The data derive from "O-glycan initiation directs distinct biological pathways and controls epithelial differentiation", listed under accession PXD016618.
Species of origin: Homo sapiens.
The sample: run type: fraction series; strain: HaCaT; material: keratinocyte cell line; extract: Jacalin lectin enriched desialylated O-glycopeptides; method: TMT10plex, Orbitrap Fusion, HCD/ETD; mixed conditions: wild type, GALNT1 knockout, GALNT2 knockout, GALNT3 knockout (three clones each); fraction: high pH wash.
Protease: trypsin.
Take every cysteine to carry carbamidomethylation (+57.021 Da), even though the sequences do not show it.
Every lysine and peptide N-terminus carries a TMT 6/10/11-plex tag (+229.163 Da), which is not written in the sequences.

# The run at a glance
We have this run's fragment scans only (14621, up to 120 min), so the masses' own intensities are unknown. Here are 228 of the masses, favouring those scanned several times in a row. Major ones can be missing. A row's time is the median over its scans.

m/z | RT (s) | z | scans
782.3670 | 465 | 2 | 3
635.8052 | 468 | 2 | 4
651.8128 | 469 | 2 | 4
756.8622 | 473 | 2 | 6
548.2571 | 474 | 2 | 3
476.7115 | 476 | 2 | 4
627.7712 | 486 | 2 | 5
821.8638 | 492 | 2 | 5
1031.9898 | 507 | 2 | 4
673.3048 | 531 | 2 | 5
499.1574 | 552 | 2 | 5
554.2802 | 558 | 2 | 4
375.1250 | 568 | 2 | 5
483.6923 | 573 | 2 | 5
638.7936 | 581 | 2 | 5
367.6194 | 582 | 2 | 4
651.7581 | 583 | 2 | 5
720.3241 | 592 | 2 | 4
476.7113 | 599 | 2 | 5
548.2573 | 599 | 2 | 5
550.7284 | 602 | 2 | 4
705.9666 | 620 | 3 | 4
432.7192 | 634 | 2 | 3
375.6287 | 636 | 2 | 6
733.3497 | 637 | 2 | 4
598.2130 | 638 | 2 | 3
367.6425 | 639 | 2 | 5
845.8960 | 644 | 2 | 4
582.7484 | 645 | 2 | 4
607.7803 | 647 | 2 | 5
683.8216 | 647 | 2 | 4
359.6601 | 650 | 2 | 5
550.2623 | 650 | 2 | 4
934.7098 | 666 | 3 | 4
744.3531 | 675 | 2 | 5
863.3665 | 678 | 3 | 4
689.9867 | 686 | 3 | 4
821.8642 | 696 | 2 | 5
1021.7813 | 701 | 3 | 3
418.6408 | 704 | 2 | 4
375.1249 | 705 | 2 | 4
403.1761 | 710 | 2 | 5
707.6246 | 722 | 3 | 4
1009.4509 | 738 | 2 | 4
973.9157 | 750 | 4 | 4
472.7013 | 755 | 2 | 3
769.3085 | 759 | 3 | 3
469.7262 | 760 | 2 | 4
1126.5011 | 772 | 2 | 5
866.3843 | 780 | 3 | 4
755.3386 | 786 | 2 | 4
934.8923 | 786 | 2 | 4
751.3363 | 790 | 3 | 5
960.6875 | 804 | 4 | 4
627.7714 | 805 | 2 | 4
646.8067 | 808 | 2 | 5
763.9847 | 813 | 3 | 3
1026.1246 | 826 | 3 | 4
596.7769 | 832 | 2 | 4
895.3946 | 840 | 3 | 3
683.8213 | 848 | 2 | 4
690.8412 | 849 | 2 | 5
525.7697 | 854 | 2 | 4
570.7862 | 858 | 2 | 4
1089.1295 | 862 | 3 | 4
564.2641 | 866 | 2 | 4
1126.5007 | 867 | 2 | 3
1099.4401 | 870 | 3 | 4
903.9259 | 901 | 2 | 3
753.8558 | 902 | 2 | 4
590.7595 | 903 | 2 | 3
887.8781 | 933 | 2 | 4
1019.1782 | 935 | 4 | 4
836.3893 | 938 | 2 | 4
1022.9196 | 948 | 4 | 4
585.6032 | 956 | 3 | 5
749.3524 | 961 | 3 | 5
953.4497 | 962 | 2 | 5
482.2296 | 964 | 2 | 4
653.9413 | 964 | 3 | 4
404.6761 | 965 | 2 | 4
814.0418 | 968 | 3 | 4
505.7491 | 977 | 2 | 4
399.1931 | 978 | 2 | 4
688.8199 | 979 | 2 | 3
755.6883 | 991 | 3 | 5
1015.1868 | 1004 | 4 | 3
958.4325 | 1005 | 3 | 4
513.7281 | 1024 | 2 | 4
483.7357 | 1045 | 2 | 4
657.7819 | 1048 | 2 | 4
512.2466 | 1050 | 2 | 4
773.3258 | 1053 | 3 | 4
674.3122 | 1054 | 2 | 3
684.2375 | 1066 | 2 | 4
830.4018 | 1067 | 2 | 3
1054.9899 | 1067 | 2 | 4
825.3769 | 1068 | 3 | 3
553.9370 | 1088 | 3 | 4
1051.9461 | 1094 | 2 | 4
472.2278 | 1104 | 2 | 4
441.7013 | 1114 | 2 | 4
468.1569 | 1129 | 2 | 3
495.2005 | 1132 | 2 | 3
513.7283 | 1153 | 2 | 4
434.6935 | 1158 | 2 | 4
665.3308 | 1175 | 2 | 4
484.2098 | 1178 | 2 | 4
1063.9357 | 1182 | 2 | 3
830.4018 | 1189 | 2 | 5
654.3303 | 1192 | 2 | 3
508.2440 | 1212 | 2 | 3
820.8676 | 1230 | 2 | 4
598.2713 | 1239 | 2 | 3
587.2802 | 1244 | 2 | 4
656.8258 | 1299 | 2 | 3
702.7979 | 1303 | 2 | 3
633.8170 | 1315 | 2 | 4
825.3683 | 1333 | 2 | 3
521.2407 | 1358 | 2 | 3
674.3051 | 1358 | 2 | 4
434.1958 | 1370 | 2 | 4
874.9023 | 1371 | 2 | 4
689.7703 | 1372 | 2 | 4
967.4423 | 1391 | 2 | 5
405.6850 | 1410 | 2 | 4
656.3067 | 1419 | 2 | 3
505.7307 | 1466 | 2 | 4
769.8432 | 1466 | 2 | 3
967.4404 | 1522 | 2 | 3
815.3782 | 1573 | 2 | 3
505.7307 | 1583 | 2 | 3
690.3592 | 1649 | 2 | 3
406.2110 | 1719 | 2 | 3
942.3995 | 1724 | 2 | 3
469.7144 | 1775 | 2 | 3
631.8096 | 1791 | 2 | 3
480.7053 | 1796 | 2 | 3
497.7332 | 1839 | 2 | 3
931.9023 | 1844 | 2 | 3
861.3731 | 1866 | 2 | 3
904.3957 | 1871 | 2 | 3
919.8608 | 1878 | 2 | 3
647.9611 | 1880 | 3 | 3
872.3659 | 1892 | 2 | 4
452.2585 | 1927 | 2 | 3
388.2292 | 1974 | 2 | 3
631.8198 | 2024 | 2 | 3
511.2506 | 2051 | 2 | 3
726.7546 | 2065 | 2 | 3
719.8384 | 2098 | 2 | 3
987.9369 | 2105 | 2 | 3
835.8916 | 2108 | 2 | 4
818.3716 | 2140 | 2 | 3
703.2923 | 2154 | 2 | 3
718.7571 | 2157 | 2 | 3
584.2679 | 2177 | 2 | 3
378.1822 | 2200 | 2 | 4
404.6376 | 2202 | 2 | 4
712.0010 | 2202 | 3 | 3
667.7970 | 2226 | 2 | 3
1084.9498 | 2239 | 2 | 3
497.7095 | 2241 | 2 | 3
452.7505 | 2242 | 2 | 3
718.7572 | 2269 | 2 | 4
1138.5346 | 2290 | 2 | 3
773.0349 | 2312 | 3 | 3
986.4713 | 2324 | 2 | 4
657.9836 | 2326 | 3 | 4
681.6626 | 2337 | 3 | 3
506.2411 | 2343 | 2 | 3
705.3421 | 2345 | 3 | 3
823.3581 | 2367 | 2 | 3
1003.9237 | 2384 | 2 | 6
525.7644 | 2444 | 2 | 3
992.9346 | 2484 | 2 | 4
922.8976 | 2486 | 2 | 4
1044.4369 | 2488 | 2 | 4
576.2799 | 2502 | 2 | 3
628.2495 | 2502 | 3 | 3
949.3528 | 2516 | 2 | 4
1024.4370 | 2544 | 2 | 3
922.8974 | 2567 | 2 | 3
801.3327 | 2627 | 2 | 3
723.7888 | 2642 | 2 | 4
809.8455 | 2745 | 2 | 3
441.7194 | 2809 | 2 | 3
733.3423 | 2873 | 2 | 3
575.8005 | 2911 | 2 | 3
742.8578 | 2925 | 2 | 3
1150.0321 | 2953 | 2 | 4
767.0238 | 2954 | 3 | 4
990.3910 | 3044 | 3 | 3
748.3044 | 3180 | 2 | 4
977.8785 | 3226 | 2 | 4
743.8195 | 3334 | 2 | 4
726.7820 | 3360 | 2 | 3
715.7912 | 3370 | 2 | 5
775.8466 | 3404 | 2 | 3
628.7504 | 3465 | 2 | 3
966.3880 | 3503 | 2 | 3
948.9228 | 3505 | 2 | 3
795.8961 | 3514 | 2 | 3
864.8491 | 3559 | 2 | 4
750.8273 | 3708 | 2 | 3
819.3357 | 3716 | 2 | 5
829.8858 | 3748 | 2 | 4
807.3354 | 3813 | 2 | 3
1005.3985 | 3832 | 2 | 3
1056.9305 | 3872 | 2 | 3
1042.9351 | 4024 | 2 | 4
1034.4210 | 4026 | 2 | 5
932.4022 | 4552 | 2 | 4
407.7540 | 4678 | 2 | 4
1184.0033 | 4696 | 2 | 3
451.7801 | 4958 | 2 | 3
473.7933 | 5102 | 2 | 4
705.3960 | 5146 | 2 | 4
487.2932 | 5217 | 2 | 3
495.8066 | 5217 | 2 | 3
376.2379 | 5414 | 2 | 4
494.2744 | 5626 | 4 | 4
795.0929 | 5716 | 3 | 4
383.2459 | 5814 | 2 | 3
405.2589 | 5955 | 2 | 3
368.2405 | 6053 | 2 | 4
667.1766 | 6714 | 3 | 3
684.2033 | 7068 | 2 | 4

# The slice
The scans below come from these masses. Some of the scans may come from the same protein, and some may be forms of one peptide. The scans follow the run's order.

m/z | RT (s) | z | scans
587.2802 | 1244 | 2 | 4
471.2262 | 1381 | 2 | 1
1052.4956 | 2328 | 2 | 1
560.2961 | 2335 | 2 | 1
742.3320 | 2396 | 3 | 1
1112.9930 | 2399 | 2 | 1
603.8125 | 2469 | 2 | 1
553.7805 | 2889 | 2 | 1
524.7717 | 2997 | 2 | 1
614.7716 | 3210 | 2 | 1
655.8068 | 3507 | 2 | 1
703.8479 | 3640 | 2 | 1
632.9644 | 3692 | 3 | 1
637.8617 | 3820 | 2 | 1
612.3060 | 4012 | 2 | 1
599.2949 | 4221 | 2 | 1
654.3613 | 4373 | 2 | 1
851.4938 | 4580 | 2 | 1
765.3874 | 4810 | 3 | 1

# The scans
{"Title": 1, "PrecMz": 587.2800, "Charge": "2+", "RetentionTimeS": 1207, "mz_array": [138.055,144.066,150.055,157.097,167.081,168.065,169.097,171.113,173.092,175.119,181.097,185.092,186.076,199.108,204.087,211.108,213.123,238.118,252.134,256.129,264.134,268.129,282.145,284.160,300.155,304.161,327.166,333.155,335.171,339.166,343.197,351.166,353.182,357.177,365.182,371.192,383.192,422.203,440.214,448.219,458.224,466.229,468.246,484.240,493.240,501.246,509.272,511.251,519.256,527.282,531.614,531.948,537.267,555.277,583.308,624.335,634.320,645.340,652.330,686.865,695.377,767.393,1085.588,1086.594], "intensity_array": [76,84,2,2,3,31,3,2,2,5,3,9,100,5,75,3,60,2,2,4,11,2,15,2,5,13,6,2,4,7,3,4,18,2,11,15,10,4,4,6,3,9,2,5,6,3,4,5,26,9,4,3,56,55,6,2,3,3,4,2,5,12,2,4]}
Peptide: not identified

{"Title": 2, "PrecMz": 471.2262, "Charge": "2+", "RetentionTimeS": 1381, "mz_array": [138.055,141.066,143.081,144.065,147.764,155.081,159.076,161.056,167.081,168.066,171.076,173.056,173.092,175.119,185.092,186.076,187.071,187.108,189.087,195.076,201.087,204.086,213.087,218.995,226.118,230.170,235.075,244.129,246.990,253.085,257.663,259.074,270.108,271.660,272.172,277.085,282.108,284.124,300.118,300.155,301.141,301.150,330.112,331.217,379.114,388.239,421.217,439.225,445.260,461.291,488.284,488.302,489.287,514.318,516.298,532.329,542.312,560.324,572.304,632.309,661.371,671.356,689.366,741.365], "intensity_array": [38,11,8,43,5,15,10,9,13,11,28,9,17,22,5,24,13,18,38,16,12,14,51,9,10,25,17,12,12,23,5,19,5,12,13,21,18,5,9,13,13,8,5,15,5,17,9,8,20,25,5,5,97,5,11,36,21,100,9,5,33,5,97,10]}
Peptide: TGTAEM[Oxidation]S, high, 95%
Identified fragments: 560.32: b4; 689.37: b5; 489.29: b3; 189.09: y2-CH4SO; 532.33: a4; 661.37: a5; 461.29: a3; 230.17: intact tag; 253.09: y2; 542.31: b4-H2O; 235.08: y2-H2O; 388.24: b2; 331.22: b1; 439.23: precursor-CH4SO++; 671.36: b5-H2O

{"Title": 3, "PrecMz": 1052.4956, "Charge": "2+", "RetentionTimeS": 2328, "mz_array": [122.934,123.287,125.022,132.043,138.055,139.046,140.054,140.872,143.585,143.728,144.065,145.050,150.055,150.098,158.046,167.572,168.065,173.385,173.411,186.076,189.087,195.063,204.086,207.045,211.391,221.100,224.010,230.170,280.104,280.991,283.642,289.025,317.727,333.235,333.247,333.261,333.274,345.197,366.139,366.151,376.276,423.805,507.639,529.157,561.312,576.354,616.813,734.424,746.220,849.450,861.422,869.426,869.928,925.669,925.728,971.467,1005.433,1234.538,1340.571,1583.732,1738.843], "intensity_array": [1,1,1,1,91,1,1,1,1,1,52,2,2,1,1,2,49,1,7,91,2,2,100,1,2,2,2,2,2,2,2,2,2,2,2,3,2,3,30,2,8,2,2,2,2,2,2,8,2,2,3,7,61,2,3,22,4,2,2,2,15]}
Peptide: DNGASTDDSAAEK plus O-linked sugar of composition HexNAc1Hex1 (+365.132 Da), site not determined, high, 90%
Identified fragments: 204.09: oxonium HexNAc; 138.06: oxonium HexNAc fragment; 186.08: oxonium HexNAc-H2O; 869.93: Y0++; 144.07: oxonium HexNAc fragment; 168.07: oxonium HexNAc-2H2O; 366.14: oxonium HexHexNAc; 971.47: Y1++; 1738.84: Y0; 376.28: y1; 734.42: y5; 1005.43: b8; 345.20: b1; 849.45: y6; 230.17: intact tag; 576.35: y3; 1234.54: b11; 189.09: int(ST)

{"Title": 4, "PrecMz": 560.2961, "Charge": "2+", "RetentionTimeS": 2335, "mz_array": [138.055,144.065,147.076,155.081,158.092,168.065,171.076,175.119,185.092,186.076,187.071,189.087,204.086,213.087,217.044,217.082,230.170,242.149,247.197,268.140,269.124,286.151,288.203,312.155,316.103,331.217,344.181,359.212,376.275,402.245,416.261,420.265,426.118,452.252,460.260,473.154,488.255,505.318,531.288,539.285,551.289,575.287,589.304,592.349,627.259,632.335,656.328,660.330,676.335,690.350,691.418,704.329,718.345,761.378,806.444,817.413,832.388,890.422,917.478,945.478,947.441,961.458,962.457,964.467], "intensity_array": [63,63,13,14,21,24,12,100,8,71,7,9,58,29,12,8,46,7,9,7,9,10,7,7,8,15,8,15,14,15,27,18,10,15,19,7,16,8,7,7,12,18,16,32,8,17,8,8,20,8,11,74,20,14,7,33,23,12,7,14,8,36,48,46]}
Peptide: TEEENLR, high, 90%
Identified fragments: 175.12: y1; 230.17: intact tag; 832.39: b5; 158.09: y1-NH3; 718.35: b4; 460.26: b2; 589.30: b3; 331.22: b1; 402.25: y3; 945.48: b6; 551.29: precursor-H2O++; 660.33: y5; 690.35: a4; 288.20: y2; 531.29: y4; 917.48: a6

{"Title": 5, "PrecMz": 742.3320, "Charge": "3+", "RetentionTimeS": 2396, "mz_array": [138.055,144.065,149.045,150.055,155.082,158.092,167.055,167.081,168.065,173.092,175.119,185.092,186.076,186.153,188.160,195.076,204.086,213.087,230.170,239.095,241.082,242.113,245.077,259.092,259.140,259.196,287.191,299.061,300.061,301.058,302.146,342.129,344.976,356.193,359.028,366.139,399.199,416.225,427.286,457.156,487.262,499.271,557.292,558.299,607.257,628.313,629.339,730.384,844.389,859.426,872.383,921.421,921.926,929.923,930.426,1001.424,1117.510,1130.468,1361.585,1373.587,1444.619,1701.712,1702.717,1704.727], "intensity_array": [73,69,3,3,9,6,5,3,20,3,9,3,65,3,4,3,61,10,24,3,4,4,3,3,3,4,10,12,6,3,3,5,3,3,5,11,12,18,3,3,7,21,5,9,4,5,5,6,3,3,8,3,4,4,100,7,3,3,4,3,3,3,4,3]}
Peptide: GPDEDEEETAAAPGSR with O-linked sugar of composition HexNAc1Hex1 (+365.132 Da); the site is not settled, high, 90%
Identified fragments: 930.43: Y0++; 138.06: oxonium HexNAc fragment; 144.07: oxonium HexNAc fragment; 186.08: oxonium HexNAc-H2O; 204.09: oxonium HexNAc; 230.17: intact tag; 499.27: b3; 168.07: oxonium HexNAc-2H2O; 416.23: y4; 399.20: y4-NH3; 366.14: oxonium HexHexNAc; 213.09: int(PD); 287.19: b1; 558.30: y6; 155.08: int(PG); 175.12: y1; 872.38: b6; 487.26: y5; 1001.42: b7; 730.38: y8; 158.09: y1-NH3; 628.31: b4; 629.34: y7; 342.13: int(PDE); 241.08: int(EE-H2O); 259.20: a1; 1361.59: y13; 242.11: int(PGS); 185.09: int(PD-CO); 245.08: int(DE); 173.09: int(TA); 259.09: int(EE); 302.15: y3-NH3; 1373.59: b11; 1117.51: y11; 859.43: y9; 1130.47: b8; 1444.62: b12; 457.16: int(PDED); 844.39: a6

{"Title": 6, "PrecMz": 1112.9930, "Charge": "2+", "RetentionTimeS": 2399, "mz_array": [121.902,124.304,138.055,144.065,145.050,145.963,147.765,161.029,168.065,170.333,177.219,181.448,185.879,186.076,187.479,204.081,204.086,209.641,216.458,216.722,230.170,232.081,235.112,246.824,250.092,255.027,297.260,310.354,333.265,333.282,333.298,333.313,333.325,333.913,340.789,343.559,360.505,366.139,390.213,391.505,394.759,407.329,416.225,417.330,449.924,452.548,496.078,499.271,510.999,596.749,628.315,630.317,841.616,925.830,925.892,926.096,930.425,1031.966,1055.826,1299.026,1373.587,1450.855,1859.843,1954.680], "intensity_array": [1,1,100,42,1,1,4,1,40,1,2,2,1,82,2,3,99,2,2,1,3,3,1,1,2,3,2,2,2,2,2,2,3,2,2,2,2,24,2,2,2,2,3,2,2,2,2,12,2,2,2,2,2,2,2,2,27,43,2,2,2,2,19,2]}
Peptide: no peptide assigned

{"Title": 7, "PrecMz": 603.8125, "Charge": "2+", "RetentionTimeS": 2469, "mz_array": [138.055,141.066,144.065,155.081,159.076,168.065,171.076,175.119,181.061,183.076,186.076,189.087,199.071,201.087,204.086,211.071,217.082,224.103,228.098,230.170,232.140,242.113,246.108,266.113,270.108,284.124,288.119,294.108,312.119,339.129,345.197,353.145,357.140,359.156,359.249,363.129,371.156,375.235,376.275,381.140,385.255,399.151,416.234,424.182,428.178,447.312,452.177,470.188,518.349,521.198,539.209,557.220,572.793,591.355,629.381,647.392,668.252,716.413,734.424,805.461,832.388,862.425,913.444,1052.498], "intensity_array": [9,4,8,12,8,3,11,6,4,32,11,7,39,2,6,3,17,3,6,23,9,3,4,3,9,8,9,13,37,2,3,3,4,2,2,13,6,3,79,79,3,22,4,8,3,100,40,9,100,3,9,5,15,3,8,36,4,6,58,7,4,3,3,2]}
Peptide: DAEGTELSR, high, 90%
Identified fragments: 230.17: intact tag; 175.12: y1; 832.39: b6; 416.23: b2; 862.43: y8; 345.20: b1; 375.24: y3

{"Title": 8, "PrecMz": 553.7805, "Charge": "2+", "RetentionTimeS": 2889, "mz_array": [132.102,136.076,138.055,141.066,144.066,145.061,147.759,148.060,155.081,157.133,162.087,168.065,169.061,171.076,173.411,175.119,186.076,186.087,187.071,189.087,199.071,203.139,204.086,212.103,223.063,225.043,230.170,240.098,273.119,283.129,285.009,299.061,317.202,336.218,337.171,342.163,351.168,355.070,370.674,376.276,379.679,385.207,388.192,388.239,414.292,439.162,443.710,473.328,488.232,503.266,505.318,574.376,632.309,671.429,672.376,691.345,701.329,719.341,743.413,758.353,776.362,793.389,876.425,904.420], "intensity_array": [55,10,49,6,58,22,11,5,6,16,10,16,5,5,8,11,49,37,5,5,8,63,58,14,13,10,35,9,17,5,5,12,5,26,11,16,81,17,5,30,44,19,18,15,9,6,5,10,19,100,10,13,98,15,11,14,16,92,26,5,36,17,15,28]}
Peptide: SADESGQAL, very high, 99%
Identified fragments: 503.27: b3; 632.31: b4; 719.34: b5; 203.14: y2; 132.10: y1; 776.36: b6; 230.17: intact tag; 904.42: b7; 273.12: int(SGQ); 701.33: b5-H2O; 388.24: b2; 876.43: a7; 691.35: a5; 317.20: b1; 758.35: b6-H2O

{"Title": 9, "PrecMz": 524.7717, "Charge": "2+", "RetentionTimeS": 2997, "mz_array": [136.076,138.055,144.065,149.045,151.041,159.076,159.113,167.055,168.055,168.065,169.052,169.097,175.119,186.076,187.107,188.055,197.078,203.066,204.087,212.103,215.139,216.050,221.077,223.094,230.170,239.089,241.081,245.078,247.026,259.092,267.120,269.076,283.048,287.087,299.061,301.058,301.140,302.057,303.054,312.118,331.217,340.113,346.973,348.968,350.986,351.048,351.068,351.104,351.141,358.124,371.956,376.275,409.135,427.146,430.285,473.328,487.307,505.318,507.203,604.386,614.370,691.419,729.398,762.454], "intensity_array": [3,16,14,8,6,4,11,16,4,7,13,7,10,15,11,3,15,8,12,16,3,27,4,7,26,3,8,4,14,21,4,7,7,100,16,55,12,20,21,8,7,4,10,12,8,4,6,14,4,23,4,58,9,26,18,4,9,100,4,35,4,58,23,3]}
Peptide: TVPSDVDS, high, 90%
Identified fragments: 230.17: intact tag; 729.40: b5; 430.29: b2; 203.07: y2-H2O; 331.22: b1; 221.08: y2; 614.37: b4

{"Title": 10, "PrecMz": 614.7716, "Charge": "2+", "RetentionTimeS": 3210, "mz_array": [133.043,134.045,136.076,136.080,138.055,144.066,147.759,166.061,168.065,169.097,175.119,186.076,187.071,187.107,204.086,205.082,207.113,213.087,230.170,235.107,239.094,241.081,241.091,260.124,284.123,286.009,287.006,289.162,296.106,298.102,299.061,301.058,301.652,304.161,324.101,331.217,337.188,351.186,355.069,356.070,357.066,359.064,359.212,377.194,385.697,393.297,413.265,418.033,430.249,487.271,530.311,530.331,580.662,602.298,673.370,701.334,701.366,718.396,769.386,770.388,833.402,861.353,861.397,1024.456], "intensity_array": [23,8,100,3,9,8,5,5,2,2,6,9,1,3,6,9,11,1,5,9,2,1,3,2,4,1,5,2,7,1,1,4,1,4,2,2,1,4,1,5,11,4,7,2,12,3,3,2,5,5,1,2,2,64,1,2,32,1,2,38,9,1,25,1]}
Peptide: EAGDVCYAD, very high, 99%
Identified fragments: 136.08: imm Y; 602.30: b4; 701.37: b5; 861.40: b6; 133.04: imm C(cam); 207.11: int(YA-CO); 205.08: y2; 235.11: int(YA); 833.40: a6; 134.05: y1; 296.11: int(CY-CO); 359.21: b1; 230.17: intact tag; 430.25: b2; 487.27: b3; 331.22: a1; 324.10: int(CY); 1024.46: b7; 673.37: a5; 187.07: y2-H2O

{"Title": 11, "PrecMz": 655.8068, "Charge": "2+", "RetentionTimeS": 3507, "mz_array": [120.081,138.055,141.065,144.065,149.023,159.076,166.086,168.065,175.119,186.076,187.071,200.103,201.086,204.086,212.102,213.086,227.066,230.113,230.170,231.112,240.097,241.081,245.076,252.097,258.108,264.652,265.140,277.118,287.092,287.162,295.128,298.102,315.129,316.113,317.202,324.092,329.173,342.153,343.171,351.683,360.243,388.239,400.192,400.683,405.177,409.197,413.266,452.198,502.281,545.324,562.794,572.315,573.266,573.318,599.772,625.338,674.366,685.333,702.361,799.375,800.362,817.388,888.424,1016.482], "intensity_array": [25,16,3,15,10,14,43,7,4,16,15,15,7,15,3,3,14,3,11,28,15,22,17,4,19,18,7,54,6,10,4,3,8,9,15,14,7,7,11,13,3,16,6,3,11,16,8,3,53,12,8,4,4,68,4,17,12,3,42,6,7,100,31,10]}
Peptide: SANAEDAQEF, very high, 99%
Identified fragments: 817.39: b6; 573.32: b4; 277.12: y2-H2O; 502.28: b3; 166.09: y1; 702.36: b5; 888.42: b7; 120.08: imm F; 258.11: int(QE); 245.08: int(ED); 388.24: b2; 187.07: int(DA); 200.10: int(AQ); 240.10: int(QE-H2O); 317.20: b1; 159.08: int(DA-CO); 227.07: int(ED-H2O); 674.37: a5; 545.32: a4; 405.18: y3-H2O; 230.17: intact tag; 1016.48: b8; 316.11: int(AED); 315.13: int(NAE); 201.09: int(AE); 800.36: b6-NH3; 799.38: b6-H2O; 295.13: y2; 685.33: b5-NH3; 230.11: int(QE-CO); 360.24: a2; 298.10: int(AED-H2O)

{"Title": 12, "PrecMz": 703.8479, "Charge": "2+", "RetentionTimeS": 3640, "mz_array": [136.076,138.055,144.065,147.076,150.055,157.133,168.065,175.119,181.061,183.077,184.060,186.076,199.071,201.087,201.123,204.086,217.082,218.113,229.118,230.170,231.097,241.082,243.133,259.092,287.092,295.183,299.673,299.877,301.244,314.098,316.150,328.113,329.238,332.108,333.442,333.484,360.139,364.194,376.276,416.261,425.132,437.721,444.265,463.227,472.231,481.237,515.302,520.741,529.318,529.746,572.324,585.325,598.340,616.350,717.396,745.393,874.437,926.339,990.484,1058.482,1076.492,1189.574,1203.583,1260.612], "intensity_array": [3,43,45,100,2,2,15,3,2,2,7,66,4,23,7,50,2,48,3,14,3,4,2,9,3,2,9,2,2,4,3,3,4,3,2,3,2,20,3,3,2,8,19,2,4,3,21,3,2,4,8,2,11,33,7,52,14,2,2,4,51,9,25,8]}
Peptide: VDATEESDLAQ, very high, 99%
Identified fragments: 147.08: y1; 745.39: b5; 1076.49: b8; 218.11: y2; 616.35: b4; 201.09: y2-NH3; 515.30: b3; 444.27: b2; 230.17: intact tag; 874.44: b6; 598.34: b4-H2O; 1189.57: b9; 259.09: int(EE); 1260.61: b10; 717.40: a5; 201.12: int(DL-CO); 1058.48: b8-H2O; 314.10: int(ESD-H2O); 241.08: int(EE-H2O); 199.07: int(ES-H2O); 329.24: b1; 332.11: int(ESD); 231.10: int(TE); 229.12: int(DL); 316.15: int(SDL); 301.24: a1; 360.14: int(TEE); 217.08: int(ES)

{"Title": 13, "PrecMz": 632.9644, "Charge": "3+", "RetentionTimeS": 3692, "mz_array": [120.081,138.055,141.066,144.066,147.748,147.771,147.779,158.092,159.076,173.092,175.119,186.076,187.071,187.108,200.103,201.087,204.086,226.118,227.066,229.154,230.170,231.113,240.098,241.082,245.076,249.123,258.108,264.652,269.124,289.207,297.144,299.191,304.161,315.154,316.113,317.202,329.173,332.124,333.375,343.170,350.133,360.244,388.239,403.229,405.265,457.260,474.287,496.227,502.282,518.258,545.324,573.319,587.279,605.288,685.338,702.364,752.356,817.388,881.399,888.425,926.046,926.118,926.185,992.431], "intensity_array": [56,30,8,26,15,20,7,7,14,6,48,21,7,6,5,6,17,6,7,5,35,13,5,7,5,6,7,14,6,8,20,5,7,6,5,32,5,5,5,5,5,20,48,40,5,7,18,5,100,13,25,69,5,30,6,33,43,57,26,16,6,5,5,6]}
Against scan 11, the neutral mass is about 586.27 Da heavier. Recurring here: that scan's b1, b2, b3, b4, b5, b6 and b7. Shifted by that mass: that scan's y1 to 752.36 (y6 here), y2 to 881.40 (y7 here).
Peptide: SANAEDAQEFSDVER, very high, 99%
Identified fragments: 502.28: b3; 573.32: b4; 817.39: b6; 120.08: imm F; 388.24: b2; 175.12: y1; 752.36: y6; 403.23: y3; 230.17: intact tag; 702.36: b5; 317.20: b1; 605.29: y5; 881.40: y7; 545.32: a4; 360.24: a2; 474.29: a3; 888.43: b7; 159.08: int(DA-CO); 518.26: y4; 289.21: a1; 227.07: int(ED-H2O); 158.09: y1-NH3; 187.07: int(DA); 304.16: y2; 258.11: int(QE); 173.09: int(AE-CO); 992.43: y8-NH3; 201.09: int(AE); 685.34: b5-NH3; 245.08: int(ED); 316.11: int(AED); 350.13: int(FSD); 332.12: int(FSD-H2O); 587.28: y5-H2O; 200.10: int(AQ); 496.23: y8-H2O++; 240.10: int(QE-H2O)

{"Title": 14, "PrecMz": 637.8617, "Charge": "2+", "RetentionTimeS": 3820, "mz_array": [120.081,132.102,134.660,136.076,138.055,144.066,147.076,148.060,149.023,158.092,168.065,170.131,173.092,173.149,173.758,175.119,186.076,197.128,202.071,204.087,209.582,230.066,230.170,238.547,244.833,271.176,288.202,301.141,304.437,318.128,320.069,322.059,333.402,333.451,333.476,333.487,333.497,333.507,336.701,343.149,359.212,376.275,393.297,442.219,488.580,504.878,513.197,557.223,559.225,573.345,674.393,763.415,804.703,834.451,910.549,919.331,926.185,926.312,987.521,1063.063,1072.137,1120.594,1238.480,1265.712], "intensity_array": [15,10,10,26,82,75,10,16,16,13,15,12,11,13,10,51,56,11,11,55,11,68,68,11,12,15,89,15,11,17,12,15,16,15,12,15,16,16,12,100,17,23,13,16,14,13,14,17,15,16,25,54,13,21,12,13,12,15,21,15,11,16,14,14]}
Peptide: ETLTPSELR, high, 95%
Identified fragments: 288.20: y2; 230.17: intact tag; 175.12: y1; 674.39: b4; 987.52: b7; 359.21: b1; 573.35: b3; 271.18: y2-NH3; 158.09: y1-NH3

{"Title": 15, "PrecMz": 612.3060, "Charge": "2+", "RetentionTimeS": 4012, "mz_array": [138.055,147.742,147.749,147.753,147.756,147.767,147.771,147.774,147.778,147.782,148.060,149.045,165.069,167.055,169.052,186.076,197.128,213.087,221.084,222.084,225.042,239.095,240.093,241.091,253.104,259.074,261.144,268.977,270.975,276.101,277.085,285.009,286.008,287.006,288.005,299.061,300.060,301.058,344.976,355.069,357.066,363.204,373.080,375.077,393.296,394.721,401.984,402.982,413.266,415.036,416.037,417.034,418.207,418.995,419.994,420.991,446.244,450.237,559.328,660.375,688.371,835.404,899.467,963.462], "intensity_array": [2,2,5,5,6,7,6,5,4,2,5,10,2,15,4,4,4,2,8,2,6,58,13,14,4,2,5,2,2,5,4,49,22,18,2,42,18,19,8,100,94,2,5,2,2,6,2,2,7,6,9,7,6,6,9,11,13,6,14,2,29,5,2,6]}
Peptide: TDLEM[Oxidation]QIE, high, 85%
Identified fragments: 688.37: b4; 559.33: b3; 446.24: b2; 963.46: b6; 835.40: b5; 261.14: y2; 148.06: y1; 660.38: a4; 899.47: b6-CH4SO

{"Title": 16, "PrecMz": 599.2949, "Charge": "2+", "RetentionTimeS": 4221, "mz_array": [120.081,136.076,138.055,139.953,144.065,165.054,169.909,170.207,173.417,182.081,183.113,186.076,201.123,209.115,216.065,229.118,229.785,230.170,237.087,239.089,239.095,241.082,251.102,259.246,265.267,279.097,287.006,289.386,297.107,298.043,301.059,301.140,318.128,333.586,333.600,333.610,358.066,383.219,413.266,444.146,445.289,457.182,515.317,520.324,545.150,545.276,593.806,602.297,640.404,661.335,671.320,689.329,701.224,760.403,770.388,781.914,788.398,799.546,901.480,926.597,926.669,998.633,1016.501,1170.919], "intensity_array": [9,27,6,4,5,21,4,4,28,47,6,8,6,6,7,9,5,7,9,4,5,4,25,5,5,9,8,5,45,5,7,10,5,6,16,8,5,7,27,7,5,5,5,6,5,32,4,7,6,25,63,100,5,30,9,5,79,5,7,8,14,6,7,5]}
Peptide: AEDGSVIDY, very high, 99%
Identified fragments: 689.33: b5; 788.40: b6; 671.32: b5-H2O; 182.08: y1; 297.11: y2; 545.28: b3; 760.40: a6; 136.08: imm Y; 661.34: a5; 279.10: y2-H2O; 229.12: int(ID); 770.39: b6-H2O; 901.48: b7; 1016.50: b8; 230.17: intact tag; 602.30: b4; 201.12: int(ID-CO)

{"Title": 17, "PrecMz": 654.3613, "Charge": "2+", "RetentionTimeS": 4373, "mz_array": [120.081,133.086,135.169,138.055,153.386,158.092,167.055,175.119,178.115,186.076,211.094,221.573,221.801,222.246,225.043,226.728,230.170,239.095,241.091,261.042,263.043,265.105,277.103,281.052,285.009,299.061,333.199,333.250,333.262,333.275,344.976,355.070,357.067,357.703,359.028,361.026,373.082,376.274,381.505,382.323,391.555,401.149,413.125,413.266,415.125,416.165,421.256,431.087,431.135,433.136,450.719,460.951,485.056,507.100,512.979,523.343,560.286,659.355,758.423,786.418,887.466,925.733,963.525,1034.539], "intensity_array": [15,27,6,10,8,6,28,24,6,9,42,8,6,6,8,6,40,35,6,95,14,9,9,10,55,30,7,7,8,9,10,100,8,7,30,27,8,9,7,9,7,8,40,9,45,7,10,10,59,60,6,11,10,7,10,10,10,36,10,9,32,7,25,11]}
Peptide: DGTGVVEFVR, high, 90%
Identified fragments: 230.17: intact tag; 659.36: b5; 887.47: b7; 963.53: y9; 175.12: y1; 120.08: imm F; 1034.54: b8; 421.26: y3; 560.29: b4; 758.42: b6; 158.09: y1-NH3

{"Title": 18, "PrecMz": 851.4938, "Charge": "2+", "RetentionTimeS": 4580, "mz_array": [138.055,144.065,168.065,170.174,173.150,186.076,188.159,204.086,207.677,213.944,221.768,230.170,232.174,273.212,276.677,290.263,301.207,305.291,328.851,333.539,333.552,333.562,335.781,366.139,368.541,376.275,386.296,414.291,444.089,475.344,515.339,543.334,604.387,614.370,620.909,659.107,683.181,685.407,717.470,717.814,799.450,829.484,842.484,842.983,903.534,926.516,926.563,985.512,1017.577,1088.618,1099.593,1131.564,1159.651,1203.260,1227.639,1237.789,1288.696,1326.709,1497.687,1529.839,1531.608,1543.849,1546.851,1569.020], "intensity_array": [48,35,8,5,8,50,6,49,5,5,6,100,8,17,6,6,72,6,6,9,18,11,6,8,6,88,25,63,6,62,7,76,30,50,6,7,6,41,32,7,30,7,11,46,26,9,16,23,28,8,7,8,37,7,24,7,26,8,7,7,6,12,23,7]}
Peptide: ALEAANGELEVK, very high, 99%
Identified fragments: 230.17: intact tag; 376.28: y1; 543.33: b3; 301.21: b1; 414.29: b2; 475.34: y2; 614.37: b4; 842.98: precursor-NH3++; 685.41: b5; 1159.65: y9; 717.47: y4; 799.45: b6; 604.39: y3; 1017.58: y7; 1288.70: y10; 903.53: y6; 386.30: a2; 1227.64: b10; 985.51: b8; 273.21: a1; 842.48: precursor-H2O++; 1088.62: y8; 1326.71: b11; 515.34: a3; 829.48: y5-NH3

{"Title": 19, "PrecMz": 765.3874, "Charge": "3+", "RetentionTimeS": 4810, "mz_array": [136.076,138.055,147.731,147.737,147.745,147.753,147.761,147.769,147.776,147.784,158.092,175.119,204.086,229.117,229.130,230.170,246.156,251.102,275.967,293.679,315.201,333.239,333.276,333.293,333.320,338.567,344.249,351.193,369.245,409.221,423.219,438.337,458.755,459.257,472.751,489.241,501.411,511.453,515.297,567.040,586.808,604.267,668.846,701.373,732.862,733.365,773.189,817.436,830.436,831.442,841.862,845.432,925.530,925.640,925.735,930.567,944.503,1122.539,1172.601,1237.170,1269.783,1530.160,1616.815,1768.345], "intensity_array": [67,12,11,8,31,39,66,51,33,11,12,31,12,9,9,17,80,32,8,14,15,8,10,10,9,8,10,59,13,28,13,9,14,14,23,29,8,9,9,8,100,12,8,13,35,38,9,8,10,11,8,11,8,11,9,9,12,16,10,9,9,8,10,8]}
Peptide: RAEDGSVIDYELIDQDAR, very high, 99%
Identified fragments: 586.81: b9++; 246.16: y2; 136.08: imm Y; 351.19: b4++; 733.37: b11++ M+1; 732.86: b11++; 175.12: y1; 489.24: y4; 472.75: b7++; 230.17: intact tag; 1122.54: y9; 293.68: b3++; 423.22: b6++; 701.37: b4; 158.09: y1-NH3; 944.50: b7; 604.27: y5; 845.43: b6; 831.44: y7 M+1; 1172.60: b9; 830.44: y7; 229.12: int(ID); 229.13: y2-NH3; 817.44: a6

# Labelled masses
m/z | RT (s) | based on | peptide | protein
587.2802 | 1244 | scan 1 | no label | -
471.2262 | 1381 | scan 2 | TGTAEM[Oxidation]S | ATP5F1A
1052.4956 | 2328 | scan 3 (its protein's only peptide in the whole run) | DNGASTDDSAAEK + O-linked sugar of composition HexNAc1Hex1 (+365.132 Da) (site open) | PLXDC2 (rests on one peptide)
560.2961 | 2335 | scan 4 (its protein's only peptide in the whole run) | TEEENLR | TP53 (rests on one peptide)
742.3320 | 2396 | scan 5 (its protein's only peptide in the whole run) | GPDEDEEETAAAPGSR + O-linked sugar of composition HexNAc1Hex1 (+365.132 Da) (site open) | INAFM2 (rests on one peptide)
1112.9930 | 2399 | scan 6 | no label | -
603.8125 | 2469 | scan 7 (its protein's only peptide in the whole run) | DAEGTELSR | C6orf132 (rests on one peptide)
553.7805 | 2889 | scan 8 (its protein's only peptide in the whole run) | SADESGQAL | SPTAN1 (rests on one peptide)
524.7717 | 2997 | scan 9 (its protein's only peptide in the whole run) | TVPSDVDS | REEP4 (rests on one peptide)
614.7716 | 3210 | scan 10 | EAGDVCYAD | SRSF1 (or a close relative)
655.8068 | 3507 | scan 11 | SANAEDAQEF | S100A14
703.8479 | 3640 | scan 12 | VDATEESDLAQ | P4HB
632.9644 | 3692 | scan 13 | SANAEDAQEFSDVER | S100A14
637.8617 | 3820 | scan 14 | ETLTPSELR | S100A14
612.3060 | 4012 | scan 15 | TDLEM[Oxidation]QIE | KRT19 (or a close relative)
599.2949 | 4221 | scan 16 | AEDGSVIDY | ANXA2 (or a close relative)
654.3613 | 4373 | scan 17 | DGTGVVEFVR | SRSF1
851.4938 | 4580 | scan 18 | ALEAANGELEVK | KRT19 (or a close relative)
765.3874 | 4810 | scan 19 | RAEDGSVIDYELIDQDAR | ANXA2

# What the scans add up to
- Scans 10 and 17: 2 peptides of Serine/arginine-rich splicing factor 1 (SRSF1, Q07955). These scans cover residues 143-151 and 155-164 of its 248 residues. 1 of the peptides could also come from a close relative.
- Scans 11, 13 and 14: 3 peptides of Protein S100-A14 (S100A14, Q9HCY8). These scans cover residues 6-20 and 39-47 of its 104 residues.
- Scans 15 and 18: 2 peptides of Keratin, type I cytoskeletal 19 (KRT19, P08727). These scans cover residues 100-111 and 198-205 of its 400 residues. 1 of the peptides could also come from a close relative.
- Scans 16 and 19: 2 peptides of Annexin A2 (ANXA2, P07355). These scans cover residues 179-196 of its 339 residues. 1 of the peptides could also come from a close relative.